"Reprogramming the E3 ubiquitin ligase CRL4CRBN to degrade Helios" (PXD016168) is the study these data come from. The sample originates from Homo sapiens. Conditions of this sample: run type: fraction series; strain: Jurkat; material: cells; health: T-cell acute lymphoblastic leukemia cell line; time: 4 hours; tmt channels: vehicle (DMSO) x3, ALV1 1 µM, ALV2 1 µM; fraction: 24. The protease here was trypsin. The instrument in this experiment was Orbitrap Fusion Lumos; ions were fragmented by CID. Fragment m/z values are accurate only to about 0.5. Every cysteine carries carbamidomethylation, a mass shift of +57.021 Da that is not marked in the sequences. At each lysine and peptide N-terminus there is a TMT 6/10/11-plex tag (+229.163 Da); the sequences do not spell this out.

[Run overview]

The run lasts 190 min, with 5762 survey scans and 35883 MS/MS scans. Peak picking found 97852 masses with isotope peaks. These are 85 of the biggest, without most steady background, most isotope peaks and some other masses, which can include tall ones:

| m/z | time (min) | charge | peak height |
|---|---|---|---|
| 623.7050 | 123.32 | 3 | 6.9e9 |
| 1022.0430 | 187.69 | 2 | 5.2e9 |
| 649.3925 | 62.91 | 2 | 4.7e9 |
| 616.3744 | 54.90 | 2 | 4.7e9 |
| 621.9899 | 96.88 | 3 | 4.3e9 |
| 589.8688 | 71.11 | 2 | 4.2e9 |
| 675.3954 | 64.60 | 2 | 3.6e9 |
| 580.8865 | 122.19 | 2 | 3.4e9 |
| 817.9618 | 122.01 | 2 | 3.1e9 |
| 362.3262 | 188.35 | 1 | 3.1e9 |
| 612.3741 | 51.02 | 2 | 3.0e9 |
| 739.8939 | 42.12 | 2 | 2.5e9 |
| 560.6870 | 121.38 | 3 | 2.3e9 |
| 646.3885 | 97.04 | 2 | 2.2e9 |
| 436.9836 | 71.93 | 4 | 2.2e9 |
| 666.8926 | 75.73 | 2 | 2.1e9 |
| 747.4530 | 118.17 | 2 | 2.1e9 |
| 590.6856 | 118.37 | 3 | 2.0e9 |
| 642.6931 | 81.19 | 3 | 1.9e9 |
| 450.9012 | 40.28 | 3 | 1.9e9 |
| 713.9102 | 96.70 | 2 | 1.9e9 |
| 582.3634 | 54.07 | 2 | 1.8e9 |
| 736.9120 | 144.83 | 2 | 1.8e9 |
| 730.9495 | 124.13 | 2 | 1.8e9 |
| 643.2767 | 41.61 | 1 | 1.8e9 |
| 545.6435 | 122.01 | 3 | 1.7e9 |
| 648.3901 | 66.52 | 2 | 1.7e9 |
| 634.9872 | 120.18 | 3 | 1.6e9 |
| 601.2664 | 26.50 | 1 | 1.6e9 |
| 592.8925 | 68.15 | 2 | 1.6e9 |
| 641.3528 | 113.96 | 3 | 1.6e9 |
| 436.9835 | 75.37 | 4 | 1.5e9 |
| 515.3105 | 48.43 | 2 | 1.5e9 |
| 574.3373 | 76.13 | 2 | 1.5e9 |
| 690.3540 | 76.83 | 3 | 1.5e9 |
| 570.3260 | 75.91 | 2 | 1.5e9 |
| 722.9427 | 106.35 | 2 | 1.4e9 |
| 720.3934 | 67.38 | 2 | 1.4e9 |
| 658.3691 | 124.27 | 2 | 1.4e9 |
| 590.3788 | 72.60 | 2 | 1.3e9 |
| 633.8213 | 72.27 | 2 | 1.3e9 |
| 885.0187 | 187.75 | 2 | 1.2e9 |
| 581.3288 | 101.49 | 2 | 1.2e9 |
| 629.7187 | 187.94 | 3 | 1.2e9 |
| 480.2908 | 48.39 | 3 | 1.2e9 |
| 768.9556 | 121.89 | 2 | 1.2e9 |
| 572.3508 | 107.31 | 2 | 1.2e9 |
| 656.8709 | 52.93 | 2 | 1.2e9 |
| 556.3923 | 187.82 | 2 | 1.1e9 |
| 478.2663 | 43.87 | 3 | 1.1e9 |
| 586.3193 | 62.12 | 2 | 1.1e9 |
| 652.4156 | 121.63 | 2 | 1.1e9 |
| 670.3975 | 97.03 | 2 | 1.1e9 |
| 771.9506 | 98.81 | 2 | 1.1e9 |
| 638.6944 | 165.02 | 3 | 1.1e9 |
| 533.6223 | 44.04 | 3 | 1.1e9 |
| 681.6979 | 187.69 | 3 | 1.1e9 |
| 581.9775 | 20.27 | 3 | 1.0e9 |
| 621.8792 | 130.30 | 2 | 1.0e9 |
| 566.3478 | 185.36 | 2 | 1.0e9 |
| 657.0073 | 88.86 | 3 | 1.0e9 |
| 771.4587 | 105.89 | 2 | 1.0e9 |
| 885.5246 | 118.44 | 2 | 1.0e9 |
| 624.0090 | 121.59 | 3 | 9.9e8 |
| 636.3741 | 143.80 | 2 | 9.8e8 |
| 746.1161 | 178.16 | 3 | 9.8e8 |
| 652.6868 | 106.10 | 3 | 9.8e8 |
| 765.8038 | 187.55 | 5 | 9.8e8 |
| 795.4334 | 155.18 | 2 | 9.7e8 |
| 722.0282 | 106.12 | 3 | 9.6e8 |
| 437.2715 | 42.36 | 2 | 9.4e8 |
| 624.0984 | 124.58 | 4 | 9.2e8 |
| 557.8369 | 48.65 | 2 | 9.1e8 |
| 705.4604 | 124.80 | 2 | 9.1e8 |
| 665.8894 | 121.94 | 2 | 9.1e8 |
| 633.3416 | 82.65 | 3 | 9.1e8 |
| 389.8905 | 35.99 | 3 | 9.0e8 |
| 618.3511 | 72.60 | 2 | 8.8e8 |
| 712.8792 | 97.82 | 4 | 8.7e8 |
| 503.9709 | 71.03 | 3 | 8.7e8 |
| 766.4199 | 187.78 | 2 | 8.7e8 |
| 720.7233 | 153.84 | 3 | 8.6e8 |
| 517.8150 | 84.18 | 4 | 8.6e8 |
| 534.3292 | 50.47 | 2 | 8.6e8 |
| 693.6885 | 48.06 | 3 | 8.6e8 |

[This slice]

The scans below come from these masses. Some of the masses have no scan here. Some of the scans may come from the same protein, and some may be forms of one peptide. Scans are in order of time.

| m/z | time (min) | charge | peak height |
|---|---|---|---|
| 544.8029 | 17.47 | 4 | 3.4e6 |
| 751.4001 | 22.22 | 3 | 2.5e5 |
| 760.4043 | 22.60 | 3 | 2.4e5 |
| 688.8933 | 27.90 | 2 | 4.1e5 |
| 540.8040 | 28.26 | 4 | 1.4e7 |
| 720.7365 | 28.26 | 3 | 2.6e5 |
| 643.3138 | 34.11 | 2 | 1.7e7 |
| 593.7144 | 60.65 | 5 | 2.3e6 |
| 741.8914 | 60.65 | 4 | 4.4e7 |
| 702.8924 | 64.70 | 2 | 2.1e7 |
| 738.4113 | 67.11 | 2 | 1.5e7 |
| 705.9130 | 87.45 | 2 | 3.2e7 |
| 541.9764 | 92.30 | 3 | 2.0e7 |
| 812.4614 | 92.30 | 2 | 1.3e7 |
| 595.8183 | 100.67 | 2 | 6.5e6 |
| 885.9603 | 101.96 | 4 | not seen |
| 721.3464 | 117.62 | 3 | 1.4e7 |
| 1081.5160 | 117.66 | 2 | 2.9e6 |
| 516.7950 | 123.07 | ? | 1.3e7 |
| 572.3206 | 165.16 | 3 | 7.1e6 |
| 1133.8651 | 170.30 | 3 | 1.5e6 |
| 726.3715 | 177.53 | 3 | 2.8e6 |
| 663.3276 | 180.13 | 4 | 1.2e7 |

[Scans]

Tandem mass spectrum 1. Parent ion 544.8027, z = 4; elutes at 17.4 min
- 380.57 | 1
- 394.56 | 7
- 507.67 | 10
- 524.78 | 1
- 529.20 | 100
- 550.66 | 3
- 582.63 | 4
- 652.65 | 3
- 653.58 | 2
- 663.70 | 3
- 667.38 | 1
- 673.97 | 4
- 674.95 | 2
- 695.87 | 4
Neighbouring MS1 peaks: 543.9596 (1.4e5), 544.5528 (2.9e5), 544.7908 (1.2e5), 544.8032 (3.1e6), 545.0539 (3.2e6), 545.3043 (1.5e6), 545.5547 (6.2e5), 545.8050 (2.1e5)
Leading candidate: KAEPEPM(+15.99)REEEK, 0.60
Protein: SURP and G-patch domain-containing protein 2 (SUGP2, Q8IX01), if the peptide is right
Fragment matches: 394.56 -> b3²⁺, 507.67 -> b5²⁺, 582.63 -> y7²⁺

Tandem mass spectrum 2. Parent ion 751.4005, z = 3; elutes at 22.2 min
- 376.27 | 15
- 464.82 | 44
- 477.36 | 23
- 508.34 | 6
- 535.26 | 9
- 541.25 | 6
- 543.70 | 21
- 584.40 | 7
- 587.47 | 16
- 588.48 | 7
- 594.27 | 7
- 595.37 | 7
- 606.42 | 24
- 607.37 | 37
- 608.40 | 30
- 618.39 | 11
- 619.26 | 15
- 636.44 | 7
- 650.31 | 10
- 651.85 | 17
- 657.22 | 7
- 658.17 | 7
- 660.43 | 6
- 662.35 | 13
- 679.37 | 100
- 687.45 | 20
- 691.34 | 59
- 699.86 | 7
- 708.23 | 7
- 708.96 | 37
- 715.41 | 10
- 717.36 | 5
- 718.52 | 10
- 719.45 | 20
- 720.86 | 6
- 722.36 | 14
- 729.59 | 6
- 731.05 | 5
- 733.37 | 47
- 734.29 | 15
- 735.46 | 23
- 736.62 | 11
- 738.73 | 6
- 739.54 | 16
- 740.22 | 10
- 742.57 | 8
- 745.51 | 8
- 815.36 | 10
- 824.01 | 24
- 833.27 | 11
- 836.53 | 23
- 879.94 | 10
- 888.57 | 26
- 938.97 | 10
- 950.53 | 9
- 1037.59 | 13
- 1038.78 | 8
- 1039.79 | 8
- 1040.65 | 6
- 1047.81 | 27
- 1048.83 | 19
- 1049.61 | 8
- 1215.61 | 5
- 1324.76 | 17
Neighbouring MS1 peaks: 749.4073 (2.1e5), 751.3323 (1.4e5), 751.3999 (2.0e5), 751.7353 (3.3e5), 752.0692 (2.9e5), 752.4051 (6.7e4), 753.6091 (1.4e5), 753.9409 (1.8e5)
Leading candidate: KPEN(+0.98)SAESNTEETK, 0.98
Protein: Protein SAAL1 (SAAL1, Q96ER3)
Fragment matches: 376.27 -> y1, 464.82 -> b4²⁺, 477.36 -> y2, 508.34 -> b5²⁺, 587.47 -> b1, 606.42 -> y3, 619.26 -> y9²⁺, 651.85 -> b8²⁺, 708.96 -> b9²⁺, 717.36 -> y4-H2O, 718.52 -> y4-NH3, 735.46 -> y4, 736.62 -> y4 isotope, 745.51 -> precursor-H2O³⁺, 824.01 -> b11²⁺, 836.53 -> y5, 888.57 -> b12²⁺, 938.97 -> b13²⁺, 950.53 -> y6, 1037.59 -> y7, 1038.78 -> y7 isotope, 1215.61 -> b7, 1324.76 -> y10

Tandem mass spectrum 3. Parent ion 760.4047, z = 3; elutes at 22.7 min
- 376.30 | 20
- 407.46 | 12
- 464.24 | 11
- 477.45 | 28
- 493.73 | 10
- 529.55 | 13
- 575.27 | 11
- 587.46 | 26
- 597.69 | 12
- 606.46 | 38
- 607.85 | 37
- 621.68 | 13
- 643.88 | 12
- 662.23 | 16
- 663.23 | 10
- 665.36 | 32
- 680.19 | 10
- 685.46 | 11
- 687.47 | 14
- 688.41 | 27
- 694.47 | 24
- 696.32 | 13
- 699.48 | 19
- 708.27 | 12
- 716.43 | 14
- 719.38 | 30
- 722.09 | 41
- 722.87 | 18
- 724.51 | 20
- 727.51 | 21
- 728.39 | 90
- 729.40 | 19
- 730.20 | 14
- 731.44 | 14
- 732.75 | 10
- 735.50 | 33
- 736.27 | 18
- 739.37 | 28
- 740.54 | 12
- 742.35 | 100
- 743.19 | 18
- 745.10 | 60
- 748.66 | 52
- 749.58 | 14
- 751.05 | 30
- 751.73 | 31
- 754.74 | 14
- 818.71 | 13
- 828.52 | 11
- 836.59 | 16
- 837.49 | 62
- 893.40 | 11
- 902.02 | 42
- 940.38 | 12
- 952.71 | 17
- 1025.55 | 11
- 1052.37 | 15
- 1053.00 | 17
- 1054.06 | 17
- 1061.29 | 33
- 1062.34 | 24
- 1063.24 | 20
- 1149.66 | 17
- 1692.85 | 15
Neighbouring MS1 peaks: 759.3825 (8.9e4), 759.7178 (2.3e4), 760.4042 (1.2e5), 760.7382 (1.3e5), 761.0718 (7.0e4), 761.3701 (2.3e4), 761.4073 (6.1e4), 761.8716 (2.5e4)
Against scan 2, the neutral mass is about 27.01 Da heavier. The peaks in common include that scan's b1, y1, y2, y3, y4 and y5. Shifted by that mass, divided by the ion's charge: that scan's b8²⁺ to 665.36, b11²⁺ to 837.49, b12²⁺ to 902.02, b13²⁺ to 952.71.
Leading candidate: KPENSAES(+27.99)NTEETK, 0.60 or KPENS(+27.99)AESNTEETK, 0.30
The fragments leave the site open.
Protein: Protein SAAL1 (SAAL1, Q96ER3)
Fragment matches for the first candidate: 376.30 -> y1, 407.46 -> b3²⁺, 477.45 -> y2, 587.46 -> b1, 606.46 -> y3, 607.85 -> b7²⁺, 665.36 -> b8²⁺, 735.50 -> y4, 754.74 -> precursor-H2O³⁺, 828.52 -> b11-H2O²⁺, 836.59 -> y5, 837.49 -> b11²⁺, 902.02 -> b12²⁺, 952.71 -> b13²⁺, 1692.85 -> y13

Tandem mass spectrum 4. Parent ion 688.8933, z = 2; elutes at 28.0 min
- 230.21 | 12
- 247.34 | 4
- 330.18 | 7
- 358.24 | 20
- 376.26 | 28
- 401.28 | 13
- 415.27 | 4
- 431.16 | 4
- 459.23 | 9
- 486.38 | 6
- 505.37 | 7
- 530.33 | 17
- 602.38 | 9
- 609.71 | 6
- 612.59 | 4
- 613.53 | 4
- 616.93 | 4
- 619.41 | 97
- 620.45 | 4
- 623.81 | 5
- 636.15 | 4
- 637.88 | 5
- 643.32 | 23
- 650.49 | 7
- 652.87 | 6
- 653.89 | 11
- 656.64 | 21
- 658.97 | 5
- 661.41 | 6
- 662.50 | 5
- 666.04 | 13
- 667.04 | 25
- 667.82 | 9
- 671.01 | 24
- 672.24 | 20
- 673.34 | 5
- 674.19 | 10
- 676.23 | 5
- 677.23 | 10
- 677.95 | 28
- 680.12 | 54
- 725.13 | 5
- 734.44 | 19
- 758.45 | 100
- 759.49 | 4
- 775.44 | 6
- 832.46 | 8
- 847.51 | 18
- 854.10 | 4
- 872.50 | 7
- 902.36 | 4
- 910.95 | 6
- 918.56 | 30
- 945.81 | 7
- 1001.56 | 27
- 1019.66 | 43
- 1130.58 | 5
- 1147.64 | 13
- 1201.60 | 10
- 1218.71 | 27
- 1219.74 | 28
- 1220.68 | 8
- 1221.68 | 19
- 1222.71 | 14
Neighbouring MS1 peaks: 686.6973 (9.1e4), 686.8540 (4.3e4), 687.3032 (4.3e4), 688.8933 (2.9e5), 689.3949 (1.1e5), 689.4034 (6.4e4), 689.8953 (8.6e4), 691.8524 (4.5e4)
Leading candidate: QTALDNEK, 0.99
Protein: Protein bicaudal D homolog 2 (BICD2, Q8TD16)
Fragment matches: 330.18 -> a1, 358.24 -> b1, 376.26 -> y1, 415.27 -> y5-H2O²⁺, 459.23 -> b2, 505.37 -> y2, 530.33 -> b3, 602.38 -> y3-NH3, 619.41 -> y3, 620.45 -> y3 isotope, 643.32 -> b4, 680.12 -> precursor-H2O²⁺, 734.44 -> y4, 758.45 -> b5, 759.49 -> b5 isotope, 847.51 -> y5, 872.50 -> b6, 918.56 -> y6, 1001.56 -> b7, 1019.66 -> y7

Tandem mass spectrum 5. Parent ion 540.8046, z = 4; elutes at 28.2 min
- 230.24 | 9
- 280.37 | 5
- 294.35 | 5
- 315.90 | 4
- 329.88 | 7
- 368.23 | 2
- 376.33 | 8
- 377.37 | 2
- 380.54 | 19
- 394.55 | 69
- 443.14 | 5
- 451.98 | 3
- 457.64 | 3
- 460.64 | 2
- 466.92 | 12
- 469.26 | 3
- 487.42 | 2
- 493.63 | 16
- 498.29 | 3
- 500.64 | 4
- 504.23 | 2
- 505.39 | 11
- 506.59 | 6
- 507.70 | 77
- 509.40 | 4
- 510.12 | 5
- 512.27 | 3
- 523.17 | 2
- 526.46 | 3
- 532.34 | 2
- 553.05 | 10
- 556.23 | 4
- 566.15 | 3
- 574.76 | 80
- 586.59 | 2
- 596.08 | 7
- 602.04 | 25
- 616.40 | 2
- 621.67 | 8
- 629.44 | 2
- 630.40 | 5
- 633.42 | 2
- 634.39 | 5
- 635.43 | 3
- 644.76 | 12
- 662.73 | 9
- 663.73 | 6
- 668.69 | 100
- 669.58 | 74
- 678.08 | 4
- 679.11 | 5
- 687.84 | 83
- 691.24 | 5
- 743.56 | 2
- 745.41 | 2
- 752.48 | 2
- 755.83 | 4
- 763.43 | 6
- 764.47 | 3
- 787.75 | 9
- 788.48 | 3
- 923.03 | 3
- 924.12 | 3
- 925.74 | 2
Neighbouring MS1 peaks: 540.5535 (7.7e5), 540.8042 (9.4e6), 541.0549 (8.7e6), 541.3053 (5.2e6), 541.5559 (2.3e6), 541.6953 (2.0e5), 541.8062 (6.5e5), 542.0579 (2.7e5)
Leading candidate: KAEPEPMREEEK, 0.99
Protein: SURP and G-patch domain-containing protein 2 (SUGP2, Q8IX01)
Fragment matches: 376.33 -> y1, 377.37 -> y1 isotope, 394.55 -> b3²⁺, 466.92 -> b8³⁺, 487.42 -> y2-H2O, 505.39 -> y2, 507.70 -> b5²⁺, 553.05 -> b10³⁺, 574.76 -> y7²⁺, 621.67 -> b7²⁺, 634.39 -> y3, 635.43 -> y3 isotope, 687.84 -> y9²⁺, 763.43 -> y4, 764.47 -> y4 isotope, 787.75 -> y11²⁺ or b3

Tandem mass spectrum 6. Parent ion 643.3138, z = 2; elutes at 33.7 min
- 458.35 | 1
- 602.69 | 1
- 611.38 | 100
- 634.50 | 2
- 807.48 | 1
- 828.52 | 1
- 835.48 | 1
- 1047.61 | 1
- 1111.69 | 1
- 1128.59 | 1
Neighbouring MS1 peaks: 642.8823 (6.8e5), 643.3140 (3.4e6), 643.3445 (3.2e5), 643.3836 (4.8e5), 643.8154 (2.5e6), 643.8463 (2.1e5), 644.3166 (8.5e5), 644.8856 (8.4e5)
Leading candidate: YQQWM(+15.99)ER, 0.90
Protein: Zinc phosphodiesterase ELAC protein 2 (ELAC2, Q9BQ52)
Fragment matches: 835.48 -> b4

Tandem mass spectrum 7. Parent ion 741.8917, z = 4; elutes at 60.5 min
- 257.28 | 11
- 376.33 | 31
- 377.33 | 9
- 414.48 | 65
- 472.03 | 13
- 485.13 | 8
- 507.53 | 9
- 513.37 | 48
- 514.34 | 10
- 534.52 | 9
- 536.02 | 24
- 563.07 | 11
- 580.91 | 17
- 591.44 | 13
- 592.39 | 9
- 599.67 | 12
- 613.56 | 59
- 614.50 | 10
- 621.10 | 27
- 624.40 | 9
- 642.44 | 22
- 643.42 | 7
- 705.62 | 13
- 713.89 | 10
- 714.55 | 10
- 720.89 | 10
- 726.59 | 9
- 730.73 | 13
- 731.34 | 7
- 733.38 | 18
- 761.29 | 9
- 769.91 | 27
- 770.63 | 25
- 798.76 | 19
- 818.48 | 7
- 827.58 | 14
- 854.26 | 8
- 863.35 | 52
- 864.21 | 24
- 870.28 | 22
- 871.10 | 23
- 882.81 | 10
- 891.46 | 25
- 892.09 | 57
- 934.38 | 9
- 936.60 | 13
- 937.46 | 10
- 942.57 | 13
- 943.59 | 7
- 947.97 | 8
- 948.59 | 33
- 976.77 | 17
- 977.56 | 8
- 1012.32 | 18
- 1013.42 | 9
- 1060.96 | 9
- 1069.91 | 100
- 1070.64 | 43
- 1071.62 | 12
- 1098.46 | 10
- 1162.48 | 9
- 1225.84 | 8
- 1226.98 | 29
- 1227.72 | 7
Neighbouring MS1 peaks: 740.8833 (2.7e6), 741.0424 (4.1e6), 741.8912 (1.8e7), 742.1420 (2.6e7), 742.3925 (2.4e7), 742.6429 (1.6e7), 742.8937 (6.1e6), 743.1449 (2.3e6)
Leading candidate: GIREPVSVGTPSEGEGLGADGQEHK, 0.99
Protein: SURP and G-patch domain-containing protein 2 (SUGP2, Q8IX01)
Fragment matches: 257.28 -> y2²⁺, 376.33 -> y1, 377.33 -> y1 isotope, 414.48 -> y5²⁺, 472.03 -> y6²⁺, 485.13 -> b7²⁺, 507.53 -> y7²⁺, 513.37 -> y2, 514.34 -> y2 isotope, 534.52 -> b8²⁺, 536.02 -> y8²⁺, 563.07 -> b9²⁺, 580.91 -> y15³⁺, 613.56 -> b10²⁺, 621.10 -> y10²⁺, 624.40 -> y3-H2O, 642.44 -> y3, 643.42 -> y3 isotope, 705.62 -> b12²⁺, 713.89 -> y12²⁺, 798.76 -> b14²⁺, 827.58 -> y5, 854.26 -> b15-H2O²⁺, 863.35 -> b15²⁺, 891.46 -> b16²⁺, 942.57 -> y6, 943.59 -> y6 isotope, 947.97 -> b17²⁺, 976.77 -> b18²⁺, 1012.32 -> b19²⁺, 1069.91 -> b20²⁺, 1070.64 -> y8, 1071.62 -> y8 isotope, 1098.46 -> b21²⁺, 1162.48 -> b22²⁺, 1225.84 -> b10, 1226.98 -> b23²⁺

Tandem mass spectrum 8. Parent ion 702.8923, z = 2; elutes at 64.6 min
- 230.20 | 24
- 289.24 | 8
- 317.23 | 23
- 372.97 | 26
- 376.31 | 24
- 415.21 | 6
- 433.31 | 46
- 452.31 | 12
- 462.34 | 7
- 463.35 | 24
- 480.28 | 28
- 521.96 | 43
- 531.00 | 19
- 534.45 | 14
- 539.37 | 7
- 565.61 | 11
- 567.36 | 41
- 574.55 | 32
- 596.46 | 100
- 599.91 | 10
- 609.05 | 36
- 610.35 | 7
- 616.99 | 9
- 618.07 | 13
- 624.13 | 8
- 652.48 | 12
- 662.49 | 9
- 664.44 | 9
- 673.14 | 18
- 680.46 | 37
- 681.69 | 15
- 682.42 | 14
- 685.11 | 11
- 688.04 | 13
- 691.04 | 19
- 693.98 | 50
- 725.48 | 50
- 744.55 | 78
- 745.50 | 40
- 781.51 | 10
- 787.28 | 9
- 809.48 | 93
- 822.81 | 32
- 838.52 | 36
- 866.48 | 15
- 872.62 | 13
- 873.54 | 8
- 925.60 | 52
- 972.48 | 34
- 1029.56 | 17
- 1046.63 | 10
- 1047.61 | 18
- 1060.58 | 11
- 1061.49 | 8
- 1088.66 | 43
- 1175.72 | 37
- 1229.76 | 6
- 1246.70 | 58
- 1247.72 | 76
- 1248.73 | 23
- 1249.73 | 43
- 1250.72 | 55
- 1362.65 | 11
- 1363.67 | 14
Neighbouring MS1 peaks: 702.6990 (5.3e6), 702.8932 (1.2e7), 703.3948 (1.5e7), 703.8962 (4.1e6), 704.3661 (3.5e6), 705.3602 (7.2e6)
Leading candidate: SYSLEYGK, 0.99
Protein: Adenine phosphoribosyltransferase (APRT, P07741)
Fragment matches: 289.24 -> a1, 317.23 -> b1, 376.31 -> y1, 415.21 -> y2-H2O, 433.31 -> y2, 452.31 -> a2, 462.34 -> b2-H2O, 463.35 -> y6²⁺, 480.28 -> b2, 539.37 -> a3, 567.36 -> b3, 596.46 -> y3, 652.48 -> a4, 662.49 -> b4-H2O, 680.46 -> b4, 693.98 -> precursor-H2O²⁺, 725.48 -> y4, 781.51 -> a5, 809.48 -> b5, 838.52 -> y5, 925.60 -> y6, 972.48 -> b6, 1029.56 -> b7, 1088.66 -> y7

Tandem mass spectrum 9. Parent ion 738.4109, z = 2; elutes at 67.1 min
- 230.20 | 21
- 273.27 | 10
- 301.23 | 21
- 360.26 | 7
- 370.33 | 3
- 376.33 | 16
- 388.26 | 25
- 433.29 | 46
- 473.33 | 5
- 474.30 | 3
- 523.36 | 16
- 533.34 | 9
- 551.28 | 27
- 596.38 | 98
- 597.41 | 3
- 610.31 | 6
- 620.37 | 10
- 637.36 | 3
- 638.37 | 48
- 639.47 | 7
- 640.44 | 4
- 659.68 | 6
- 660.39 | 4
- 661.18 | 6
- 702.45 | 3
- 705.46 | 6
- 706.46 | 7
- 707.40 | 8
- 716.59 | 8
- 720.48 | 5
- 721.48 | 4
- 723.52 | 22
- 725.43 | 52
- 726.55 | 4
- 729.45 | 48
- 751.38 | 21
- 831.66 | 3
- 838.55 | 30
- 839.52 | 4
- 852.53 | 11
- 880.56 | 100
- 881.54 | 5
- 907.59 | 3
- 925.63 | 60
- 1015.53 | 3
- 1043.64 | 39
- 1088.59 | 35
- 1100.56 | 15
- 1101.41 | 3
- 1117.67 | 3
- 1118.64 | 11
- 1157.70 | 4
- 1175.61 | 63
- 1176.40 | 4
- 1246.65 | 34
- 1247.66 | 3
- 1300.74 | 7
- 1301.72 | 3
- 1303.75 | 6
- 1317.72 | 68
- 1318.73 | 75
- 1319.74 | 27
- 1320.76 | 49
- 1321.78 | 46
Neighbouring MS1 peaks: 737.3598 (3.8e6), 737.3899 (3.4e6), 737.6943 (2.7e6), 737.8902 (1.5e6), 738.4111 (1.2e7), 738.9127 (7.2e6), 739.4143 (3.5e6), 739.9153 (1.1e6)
Relative to scan 8, this peptide measures about 71.04 Da heavier. Shared peaks include that scan's y1, y2, y3, y4, y5, y6 and y7. Shifted by that mass: scan 8's b1 to 388.26 (b2 here), b2 to 551.28 (b3 here), b3 to 638.37 (b4 here), b4 to 751.38 (b5 here), b5 to 880.56 (b6 here).
Leading candidate: ASYSLEYGK, 0.99
Protein: Adenine phosphoribosyltransferase (APRT, P07741)
Fragment matches: 273.27 -> a1, 301.23 -> b1, 360.26 -> a2, 370.33 -> b2-H2O, 376.33 -> y1, 388.26 -> b2, 433.29 -> y2, 523.36 -> a3, 533.34 -> b3-H2O, 551.28 -> b3, 596.38 -> y3, 597.41 -> y3 isotope, 610.31 -> a4, 620.37 -> b4-H2O, 638.37 -> b4, 639.47 -> b4 isotope, 707.40 -> y4-H2O, 723.52 -> a5, 725.43 -> y4, 726.55 -> y4 isotope, 729.45 -> precursor-H2O²⁺, 751.38 -> b5, 838.55 -> y5, 839.52 -> y5 isotope, 852.53 -> a6, 880.56 -> b6, 881.54 -> b6 isotope, 907.59 -> y6-H2O, 925.63 -> y6, 1015.53 -> a7, 1043.64 -> b7, 1088.59 -> y7, 1100.56 -> b8, 1101.41 -> b8 isotope, 1157.70 -> y8-H2O, 1175.61 -> y8

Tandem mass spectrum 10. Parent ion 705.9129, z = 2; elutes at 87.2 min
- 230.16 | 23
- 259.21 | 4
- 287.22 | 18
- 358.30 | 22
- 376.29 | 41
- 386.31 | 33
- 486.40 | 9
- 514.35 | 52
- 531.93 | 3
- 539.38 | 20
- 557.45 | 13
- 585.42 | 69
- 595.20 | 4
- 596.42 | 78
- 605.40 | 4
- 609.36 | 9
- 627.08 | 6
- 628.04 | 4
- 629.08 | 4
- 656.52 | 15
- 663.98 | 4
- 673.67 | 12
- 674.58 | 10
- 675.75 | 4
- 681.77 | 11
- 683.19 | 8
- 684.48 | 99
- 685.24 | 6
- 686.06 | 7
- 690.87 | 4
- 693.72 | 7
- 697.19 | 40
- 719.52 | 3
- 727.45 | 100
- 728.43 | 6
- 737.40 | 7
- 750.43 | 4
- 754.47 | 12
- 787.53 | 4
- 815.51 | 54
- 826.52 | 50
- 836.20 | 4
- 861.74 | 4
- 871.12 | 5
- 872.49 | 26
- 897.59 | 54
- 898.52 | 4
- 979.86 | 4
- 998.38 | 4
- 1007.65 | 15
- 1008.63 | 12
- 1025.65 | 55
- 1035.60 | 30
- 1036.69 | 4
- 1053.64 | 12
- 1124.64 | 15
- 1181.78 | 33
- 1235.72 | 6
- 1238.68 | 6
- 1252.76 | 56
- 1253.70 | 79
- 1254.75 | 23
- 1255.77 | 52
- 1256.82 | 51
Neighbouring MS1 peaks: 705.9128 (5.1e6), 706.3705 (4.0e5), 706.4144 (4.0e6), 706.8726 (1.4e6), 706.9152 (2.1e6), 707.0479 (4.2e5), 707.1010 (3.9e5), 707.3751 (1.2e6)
Leading candidate: GVQAVMGYK, 0.99
Protein: Large subunit GTPase 1 homolog (LSG1, Q9H089)
Fragment matches: 259.21 -> a1, 287.22 -> b1, 358.30 -> a2 or y1-H2O, 376.29 -> y1, 386.31 -> b2, 486.40 -> a3, 514.35 -> b3, 539.38 -> y2, 557.45 -> a4, 585.42 -> b4, 596.42 -> y3, 656.52 -> a5, 684.48 -> b5, 697.19 -> precursor-H2O²⁺, 727.45 -> y4, 728.43 -> y4 isotope, 787.53 -> a6, 815.51 -> b6, 826.52 -> y5, 872.49 -> b7, 897.59 -> y6, 898.52 -> y6 isotope, 1007.65 -> a8 or y7-H2O, 1025.65 -> y7, 1035.60 -> b8, 1036.69 -> b8 isotope, 1124.64 -> y8

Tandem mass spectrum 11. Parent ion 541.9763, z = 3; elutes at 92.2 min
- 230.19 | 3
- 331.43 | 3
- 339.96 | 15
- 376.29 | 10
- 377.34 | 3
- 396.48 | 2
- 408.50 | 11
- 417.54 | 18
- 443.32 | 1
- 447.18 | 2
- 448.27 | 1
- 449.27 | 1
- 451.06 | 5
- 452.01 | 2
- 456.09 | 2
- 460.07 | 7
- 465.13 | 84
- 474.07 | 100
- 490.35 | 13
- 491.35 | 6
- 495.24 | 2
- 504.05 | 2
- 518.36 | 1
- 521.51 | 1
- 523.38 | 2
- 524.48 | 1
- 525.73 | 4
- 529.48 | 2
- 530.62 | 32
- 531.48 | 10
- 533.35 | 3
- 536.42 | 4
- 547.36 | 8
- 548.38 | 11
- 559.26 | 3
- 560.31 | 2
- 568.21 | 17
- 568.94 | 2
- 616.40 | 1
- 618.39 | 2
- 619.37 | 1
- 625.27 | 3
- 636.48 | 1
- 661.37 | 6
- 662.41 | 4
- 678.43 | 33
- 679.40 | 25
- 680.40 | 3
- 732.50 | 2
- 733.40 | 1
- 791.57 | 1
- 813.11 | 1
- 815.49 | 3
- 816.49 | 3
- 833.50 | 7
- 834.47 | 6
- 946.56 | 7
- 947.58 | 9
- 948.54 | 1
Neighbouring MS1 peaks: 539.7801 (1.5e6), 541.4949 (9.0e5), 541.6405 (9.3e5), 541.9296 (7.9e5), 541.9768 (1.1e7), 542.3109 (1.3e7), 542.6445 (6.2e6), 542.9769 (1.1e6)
Leading candidate: SSTINTIMGNK, 0.99
Protein: Large subunit GTPase 1 homolog (LSG1, Q9H089)
Fragment matches: 339.96 -> y4²⁺, 376.29 -> y1, 377.34 -> y1 isotope, 396.48 -> y5²⁺, 408.50 -> b6-H2O²⁺, 417.54 -> b6²⁺, 465.13 -> b7-H2O²⁺, 474.07 -> b7²⁺, 490.35 -> y2, 491.35 -> y2 isotope, 530.62 -> b8-H2O²⁺, 547.36 -> y3, 568.21 -> b9²⁺, 661.37 -> y4-NH3, 678.43 -> y4, 815.49 -> b6-H2O, 833.50 -> b6, 946.56 -> b7

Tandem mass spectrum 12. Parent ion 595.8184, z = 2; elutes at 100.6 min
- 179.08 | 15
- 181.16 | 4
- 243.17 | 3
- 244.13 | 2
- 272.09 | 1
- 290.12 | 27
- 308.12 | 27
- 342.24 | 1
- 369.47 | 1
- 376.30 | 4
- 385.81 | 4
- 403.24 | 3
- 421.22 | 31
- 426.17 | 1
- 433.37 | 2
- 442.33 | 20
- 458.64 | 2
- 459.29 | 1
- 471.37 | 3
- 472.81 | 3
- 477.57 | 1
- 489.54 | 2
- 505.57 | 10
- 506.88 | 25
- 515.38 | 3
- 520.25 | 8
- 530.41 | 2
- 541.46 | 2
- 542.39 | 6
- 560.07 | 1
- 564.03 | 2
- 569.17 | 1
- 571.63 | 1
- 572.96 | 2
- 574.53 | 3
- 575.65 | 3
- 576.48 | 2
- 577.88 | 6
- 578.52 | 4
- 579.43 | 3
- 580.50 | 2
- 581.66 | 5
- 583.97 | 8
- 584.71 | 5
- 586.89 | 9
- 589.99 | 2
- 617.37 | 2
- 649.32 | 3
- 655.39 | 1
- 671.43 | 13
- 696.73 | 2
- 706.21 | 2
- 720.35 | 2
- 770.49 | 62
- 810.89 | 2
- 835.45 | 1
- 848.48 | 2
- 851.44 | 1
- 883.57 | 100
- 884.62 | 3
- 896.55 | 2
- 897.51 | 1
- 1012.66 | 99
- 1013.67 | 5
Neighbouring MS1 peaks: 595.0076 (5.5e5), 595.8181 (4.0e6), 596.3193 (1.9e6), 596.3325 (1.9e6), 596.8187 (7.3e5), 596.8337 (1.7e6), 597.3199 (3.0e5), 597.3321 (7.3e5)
Leading candidate: LQAEVLEC, 0.99
Protein: Adenine phosphoribosyltransferase (APRT, P07741)
Fragment matches: 179.08 -> y1, 290.12 -> y2-H2O, 308.12 -> y2, 403.24 -> y3-H2O, 421.22 -> y3, 471.37 -> b2, 520.25 -> y4, 542.39 -> b3, 586.89 -> precursor-H2O²⁺, 649.32 -> y5, 671.43 -> b4, 720.35 -> y6, 770.49 -> b5, 883.57 -> b6, 884.62 -> b6 isotope, 1012.66 -> b7, 1013.67 -> b7 isotope

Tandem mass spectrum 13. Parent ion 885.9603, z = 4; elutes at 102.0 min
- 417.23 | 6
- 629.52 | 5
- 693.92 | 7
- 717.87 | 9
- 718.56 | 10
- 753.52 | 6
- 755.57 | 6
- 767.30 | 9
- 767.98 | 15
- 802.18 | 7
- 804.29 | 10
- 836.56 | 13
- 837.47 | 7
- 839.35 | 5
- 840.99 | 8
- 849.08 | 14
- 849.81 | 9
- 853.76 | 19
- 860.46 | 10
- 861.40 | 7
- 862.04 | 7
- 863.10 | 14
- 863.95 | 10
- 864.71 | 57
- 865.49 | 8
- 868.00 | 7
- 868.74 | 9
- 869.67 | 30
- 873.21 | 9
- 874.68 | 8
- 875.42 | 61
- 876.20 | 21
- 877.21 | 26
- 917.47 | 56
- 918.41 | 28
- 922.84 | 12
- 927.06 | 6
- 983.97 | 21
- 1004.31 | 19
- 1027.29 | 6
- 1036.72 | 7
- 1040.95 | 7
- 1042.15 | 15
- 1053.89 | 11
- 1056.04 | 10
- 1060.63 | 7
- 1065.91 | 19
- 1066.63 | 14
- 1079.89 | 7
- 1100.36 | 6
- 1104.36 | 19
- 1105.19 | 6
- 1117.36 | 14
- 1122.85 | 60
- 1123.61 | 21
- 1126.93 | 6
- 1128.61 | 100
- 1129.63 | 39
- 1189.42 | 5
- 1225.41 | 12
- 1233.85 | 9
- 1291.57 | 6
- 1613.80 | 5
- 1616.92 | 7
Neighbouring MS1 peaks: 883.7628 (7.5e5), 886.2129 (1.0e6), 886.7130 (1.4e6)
Leading candidate: DSCPLDCKVYVGNLGNNGNKTELER via the M+1 peak, 0.80 or DSCPLDCKVYVGNLGNN(+0.98)GNKTELER, 0.10 or DSCPLDCKVYVGNLGNNGN(+0.98)KTELER, 0.05
Either deamidation, or the instrument picked a heavier isotope.
Protein: Serine/arginine-rich splicing factor 3 (SRSF3, P84103)
Fragment matches for the first candidate: 417.23 -> y3, 717.87 -> b8²⁺, 767.30 -> b9²⁺, 849.08 -> b10²⁺, 873.21 -> y14²⁺, 875.42 -> y19³⁺, 917.47 -> b6, 918.41 -> b6 isotope, 922.84 -> y15²⁺, 927.06 -> b12²⁺, 983.97 -> b13²⁺, 1004.31 -> y16²⁺, 1042.15 -> b22³⁺, 1053.89 -> y17²⁺, 1065.91 -> y24³⁺, 1122.85 -> b24³⁺

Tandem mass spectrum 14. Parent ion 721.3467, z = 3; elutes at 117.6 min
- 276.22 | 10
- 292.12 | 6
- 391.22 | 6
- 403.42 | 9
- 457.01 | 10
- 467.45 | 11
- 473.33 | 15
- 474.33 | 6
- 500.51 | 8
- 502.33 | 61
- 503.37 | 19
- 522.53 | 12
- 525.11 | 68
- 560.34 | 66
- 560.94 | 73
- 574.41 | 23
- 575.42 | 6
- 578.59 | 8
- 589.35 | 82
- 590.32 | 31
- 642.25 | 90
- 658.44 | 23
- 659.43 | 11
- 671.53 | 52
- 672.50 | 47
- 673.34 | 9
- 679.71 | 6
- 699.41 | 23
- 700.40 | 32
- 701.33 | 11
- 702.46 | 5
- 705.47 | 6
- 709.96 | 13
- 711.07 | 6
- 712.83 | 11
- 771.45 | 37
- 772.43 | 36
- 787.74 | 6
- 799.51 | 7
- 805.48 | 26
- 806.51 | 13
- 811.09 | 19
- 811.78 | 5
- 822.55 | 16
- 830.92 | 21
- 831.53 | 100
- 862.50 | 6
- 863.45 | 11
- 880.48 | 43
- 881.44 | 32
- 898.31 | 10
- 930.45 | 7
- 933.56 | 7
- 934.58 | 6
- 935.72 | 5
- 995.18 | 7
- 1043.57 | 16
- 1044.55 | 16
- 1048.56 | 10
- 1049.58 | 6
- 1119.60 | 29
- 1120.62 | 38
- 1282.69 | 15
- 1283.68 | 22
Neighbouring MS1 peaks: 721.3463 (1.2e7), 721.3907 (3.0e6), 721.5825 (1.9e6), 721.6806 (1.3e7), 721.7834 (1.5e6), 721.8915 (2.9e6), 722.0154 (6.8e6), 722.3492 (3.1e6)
Leading candidate: AEDLFQDAYYQSPETR, 0.99
Protein: Probable bifunctional dTTP/UTP pyrophosphatase/methyltransferase protein (ASMTL, O95671)
Fragment matches: 276.22 -> y2, 403.42 -> b5²⁺, 467.45 -> b6²⁺, 502.33 -> y4, 503.37 -> y4 isotope, 522.53 -> y8²⁺, 560.34 -> b8²⁺, 589.35 -> y5, 590.32 -> y5 isotope, 642.25 -> b9²⁺, 658.44 -> b4, 659.43 -> b4 isotope, 699.41 -> y6-H2O, 700.40 -> y6-NH3, 701.33 -> y6-NH3 isotope, 805.48 -> b5, 806.51 -> b5 isotope, 830.92 -> b12²⁺, 862.50 -> y7-H2O, 863.45 -> y7-NH3, 880.48 -> y7, 933.56 -> b6, 1043.57 -> y8, 1048.56 -> b7, 1049.58 -> b7 isotope, 1119.60 -> b8, 1282.69 -> b9

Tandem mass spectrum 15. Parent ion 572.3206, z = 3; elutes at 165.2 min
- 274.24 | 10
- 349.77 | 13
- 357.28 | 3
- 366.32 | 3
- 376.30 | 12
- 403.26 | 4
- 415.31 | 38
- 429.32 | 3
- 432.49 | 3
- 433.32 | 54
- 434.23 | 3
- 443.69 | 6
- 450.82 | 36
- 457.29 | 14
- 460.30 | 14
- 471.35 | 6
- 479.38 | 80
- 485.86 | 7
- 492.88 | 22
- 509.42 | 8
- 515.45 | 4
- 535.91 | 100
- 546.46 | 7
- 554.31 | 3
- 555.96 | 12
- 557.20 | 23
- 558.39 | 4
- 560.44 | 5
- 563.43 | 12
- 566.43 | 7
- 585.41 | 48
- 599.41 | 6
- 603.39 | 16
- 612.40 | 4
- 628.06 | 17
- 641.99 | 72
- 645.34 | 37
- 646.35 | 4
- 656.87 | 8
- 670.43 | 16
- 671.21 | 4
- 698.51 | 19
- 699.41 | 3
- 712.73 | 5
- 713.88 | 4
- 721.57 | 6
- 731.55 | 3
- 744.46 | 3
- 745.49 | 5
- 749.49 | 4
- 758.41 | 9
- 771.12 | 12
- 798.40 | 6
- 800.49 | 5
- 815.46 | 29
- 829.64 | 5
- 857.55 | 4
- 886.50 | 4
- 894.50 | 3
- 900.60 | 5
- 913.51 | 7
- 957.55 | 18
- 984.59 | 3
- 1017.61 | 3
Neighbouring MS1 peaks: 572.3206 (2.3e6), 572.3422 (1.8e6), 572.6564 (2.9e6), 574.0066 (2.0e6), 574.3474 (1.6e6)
Leading candidate: GLQAVMAGLANGEVR, 0.99
Protein: BBSome complex member BBS1 (BBS1, Q8NFJ9)
Fragment matches: 274.24 -> y2, 349.77 -> b5²⁺, 403.26 -> y3, 415.31 -> b6²⁺, 443.69 -> y9²⁺, 450.82 -> b7²⁺, 460.30 -> y4, 479.38 -> b8²⁺, 509.42 -> y10²⁺, 535.91 -> b9²⁺, 557.20 -> y5-NH3, 558.39 -> y5-NH3 isotope, 585.41 -> y12-H2O²⁺, 599.41 -> b4, 645.34 -> y6, 646.35 -> y6 isotope, 656.87 -> b12²⁺, 670.43 -> a5, 698.51 -> b5, 699.41 -> b5 isotope, 721.57 -> b13²⁺, 758.41 -> y7, 771.12 -> b14²⁺, 798.40 -> y8-NH3, 815.46 -> y8, 829.64 -> b6, 886.50 -> y9, 900.60 -> b7, 957.55 -> b8, 1017.61 -> y10

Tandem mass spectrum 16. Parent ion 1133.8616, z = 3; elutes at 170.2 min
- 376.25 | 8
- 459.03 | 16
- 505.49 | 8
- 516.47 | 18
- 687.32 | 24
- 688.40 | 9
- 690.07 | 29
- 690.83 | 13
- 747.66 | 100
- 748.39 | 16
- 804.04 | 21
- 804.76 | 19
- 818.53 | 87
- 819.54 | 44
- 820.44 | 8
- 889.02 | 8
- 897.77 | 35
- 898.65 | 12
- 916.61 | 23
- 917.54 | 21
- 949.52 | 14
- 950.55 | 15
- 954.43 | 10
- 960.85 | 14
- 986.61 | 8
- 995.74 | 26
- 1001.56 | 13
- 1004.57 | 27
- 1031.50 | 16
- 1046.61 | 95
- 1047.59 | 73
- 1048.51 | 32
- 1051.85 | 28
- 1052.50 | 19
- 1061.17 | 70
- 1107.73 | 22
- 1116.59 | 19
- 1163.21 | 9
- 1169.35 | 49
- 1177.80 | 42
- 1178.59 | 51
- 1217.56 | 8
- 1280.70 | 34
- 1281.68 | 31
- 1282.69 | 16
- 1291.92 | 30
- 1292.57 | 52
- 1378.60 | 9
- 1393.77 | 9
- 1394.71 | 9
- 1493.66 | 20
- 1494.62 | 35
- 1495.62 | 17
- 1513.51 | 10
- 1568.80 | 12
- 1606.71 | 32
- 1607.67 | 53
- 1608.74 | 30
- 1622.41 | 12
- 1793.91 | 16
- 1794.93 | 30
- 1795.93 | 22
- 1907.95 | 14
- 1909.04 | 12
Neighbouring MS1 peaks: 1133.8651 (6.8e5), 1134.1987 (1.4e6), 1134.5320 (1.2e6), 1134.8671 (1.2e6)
Leading candidate: RWDNDDMTDDIPESSLFSPMPSEEK, 0.99
Protein: Anillin (ANLN, Q9NQW6)
Fragment matches: 376.25 -> y1, 459.03 -> b5²⁺, 505.49 -> y2, 516.47 -> b6²⁺, 687.32 -> b3, 688.40 -> b3 isotope, 690.07 -> b9²⁺, 747.66 -> b10²⁺, 804.04 -> b11²⁺, 818.53 -> y5, 819.54 -> y5 isotope, 897.77 -> y14²⁺, 949.52 -> y6, 954.43 -> y15²⁺, 960.85 -> b14²⁺, 1031.50 -> b6, 1046.61 -> y7, 1047.59 -> y7 isotope, 1116.59 -> y8-NH3, 1177.80 -> b18²⁺, 1280.70 -> y9, 1281.68 -> y9 isotope, 1378.60 -> b9, 1393.77 -> y10, 1394.71 -> y10 isotope, 1493.66 -> b10, 1606.71 -> b11, 1793.91 -> y14

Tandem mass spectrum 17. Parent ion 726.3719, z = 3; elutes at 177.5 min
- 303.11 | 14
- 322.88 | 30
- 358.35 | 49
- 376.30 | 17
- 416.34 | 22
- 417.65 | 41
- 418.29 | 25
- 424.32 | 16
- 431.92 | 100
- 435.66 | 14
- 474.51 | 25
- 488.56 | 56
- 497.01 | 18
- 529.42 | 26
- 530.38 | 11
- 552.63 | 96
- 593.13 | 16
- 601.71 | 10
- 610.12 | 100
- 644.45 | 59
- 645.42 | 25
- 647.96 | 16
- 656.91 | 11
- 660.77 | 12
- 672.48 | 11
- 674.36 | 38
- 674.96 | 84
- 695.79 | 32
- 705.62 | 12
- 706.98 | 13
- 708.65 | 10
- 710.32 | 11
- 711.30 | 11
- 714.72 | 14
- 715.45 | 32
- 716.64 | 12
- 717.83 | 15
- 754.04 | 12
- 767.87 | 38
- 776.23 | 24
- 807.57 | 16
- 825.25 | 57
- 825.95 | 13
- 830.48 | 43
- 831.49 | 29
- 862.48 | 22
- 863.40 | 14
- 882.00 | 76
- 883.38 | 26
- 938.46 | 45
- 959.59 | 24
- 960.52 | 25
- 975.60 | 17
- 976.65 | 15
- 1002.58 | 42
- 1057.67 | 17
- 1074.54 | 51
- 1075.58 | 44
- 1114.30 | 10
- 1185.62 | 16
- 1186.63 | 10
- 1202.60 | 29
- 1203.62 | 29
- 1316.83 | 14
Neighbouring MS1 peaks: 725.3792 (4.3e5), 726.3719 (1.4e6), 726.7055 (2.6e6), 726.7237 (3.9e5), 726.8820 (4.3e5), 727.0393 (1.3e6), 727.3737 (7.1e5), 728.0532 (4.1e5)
Leading candidate: GHYGAFLQDEWDLLQR, 0.99
Protein: tRNA-dihydrouridine(16/17) synthase [NAD(P)(+)]-like (DUS1L, Q6P1R4)
Fragment matches: 303.11 -> y2, 322.88 -> b4²⁺ or y5²⁺, 358.35 -> b5²⁺, 416.34 -> y3, 424.32 -> b2, 431.92 -> b6²⁺, 488.56 -> b7²⁺, 529.42 -> y4, 530.38 -> y4 isotope, 552.63 -> b8²⁺, 610.12 -> b9²⁺, 644.45 -> y5, 645.42 -> y5 isotope, 674.36 -> b10²⁺, 715.45 -> b5, 716.64 -> b5 isotope, 825.25 -> b12²⁺, 830.48 -> y6, 831.49 -> y6 isotope, 862.48 -> b6, 863.40 -> b6 isotope, 938.46 -> b14²⁺, 959.59 -> y7, 975.60 -> b7, 1074.54 -> y8, 1075.58 -> y8 isotope, 1185.62 -> y9-NH3, 1186.63 -> y9-NH3 isotope, 1202.60 -> y9

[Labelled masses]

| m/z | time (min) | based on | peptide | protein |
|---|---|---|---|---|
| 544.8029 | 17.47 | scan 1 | KAEPEPM(+15.99)REEEK (uncertain) | SUGP2, if the peptide is right |
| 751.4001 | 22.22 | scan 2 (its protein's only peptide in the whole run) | KPEN(+0.98)SAESNTEETK | SAAL1 (rests on one peptide) |
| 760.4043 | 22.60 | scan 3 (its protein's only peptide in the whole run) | KPENSAES(+27.99)NTEETK (site uncertain) | SAAL1 (rests on one peptide) |
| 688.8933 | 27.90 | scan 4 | QTALDNEK | BICD2 |
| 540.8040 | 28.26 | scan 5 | KAEPEPMREEEK | SUGP2 |
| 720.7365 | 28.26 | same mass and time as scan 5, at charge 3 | KAEPEPMREEEK | SUGP2 |
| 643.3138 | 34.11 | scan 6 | YQQWM(+15.99)ER | ELAC2 |
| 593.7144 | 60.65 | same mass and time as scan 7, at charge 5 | GIREPVSVGTPSEGEGLGADGQEHK | SUGP2 |
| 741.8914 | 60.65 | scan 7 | GIREPVSVGTPSEGEGLGADGQEHK | SUGP2 |
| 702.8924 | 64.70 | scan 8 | SYSLEYGK | APRT |
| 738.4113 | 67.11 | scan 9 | ASYSLEYGK | APRT |
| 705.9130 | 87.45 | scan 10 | GVQAVMGYK | LSG1 |
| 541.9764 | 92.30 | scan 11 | SSTINTIMGNK | LSG1 |
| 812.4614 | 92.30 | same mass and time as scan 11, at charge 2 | SSTINTIMGNK | LSG1 |
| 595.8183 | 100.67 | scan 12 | LQAEVLEC | APRT |
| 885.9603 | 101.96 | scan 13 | DSCPLDCKVYVGNLGNNGNKTELER via the M+1 peak (uncertain) | SRSF3 |
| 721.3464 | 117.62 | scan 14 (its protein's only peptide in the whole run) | AEDLFQDAYYQSPETR | ASMTL (rests on one peptide) |
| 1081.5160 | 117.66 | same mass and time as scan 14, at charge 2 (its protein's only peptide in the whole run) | AEDLFQDAYYQSPETR | ASMTL (rests on one peptide) |
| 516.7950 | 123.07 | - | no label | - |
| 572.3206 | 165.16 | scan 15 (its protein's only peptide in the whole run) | GLQAVMAGLANGEVR | BBS1 (rests on one peptide) |
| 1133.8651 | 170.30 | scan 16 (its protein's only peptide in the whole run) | RWDNDDMTDDIPESSLFSPMPSEEK | ANLN (rests on one peptide) |
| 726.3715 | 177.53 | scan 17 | GHYGAFLQDEWDLLQR | DUS1L |
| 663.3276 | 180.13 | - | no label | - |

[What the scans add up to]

- Scans 5 and 7: 2 peptides of SURP and G-patch domain-containing protein 2 (SUGP2, Q8IX01). These scans cover residues 546-557 and 1036-1060 of its 1082 residues. Scan 1 may belong here too.
- Scans 8, 9 and 12: 3 peptides of Adenine phosphoribosyltransferase (APRT, P07741). These scans cover residues 99-107 and 146-153 of its 180 residues.
- Scans 10 and 11: 2 peptides of Large subunit GTPase 1 homolog (LSG1, Q9H089). These scans cover residues 400-410 and 608-616 of its 658 residues.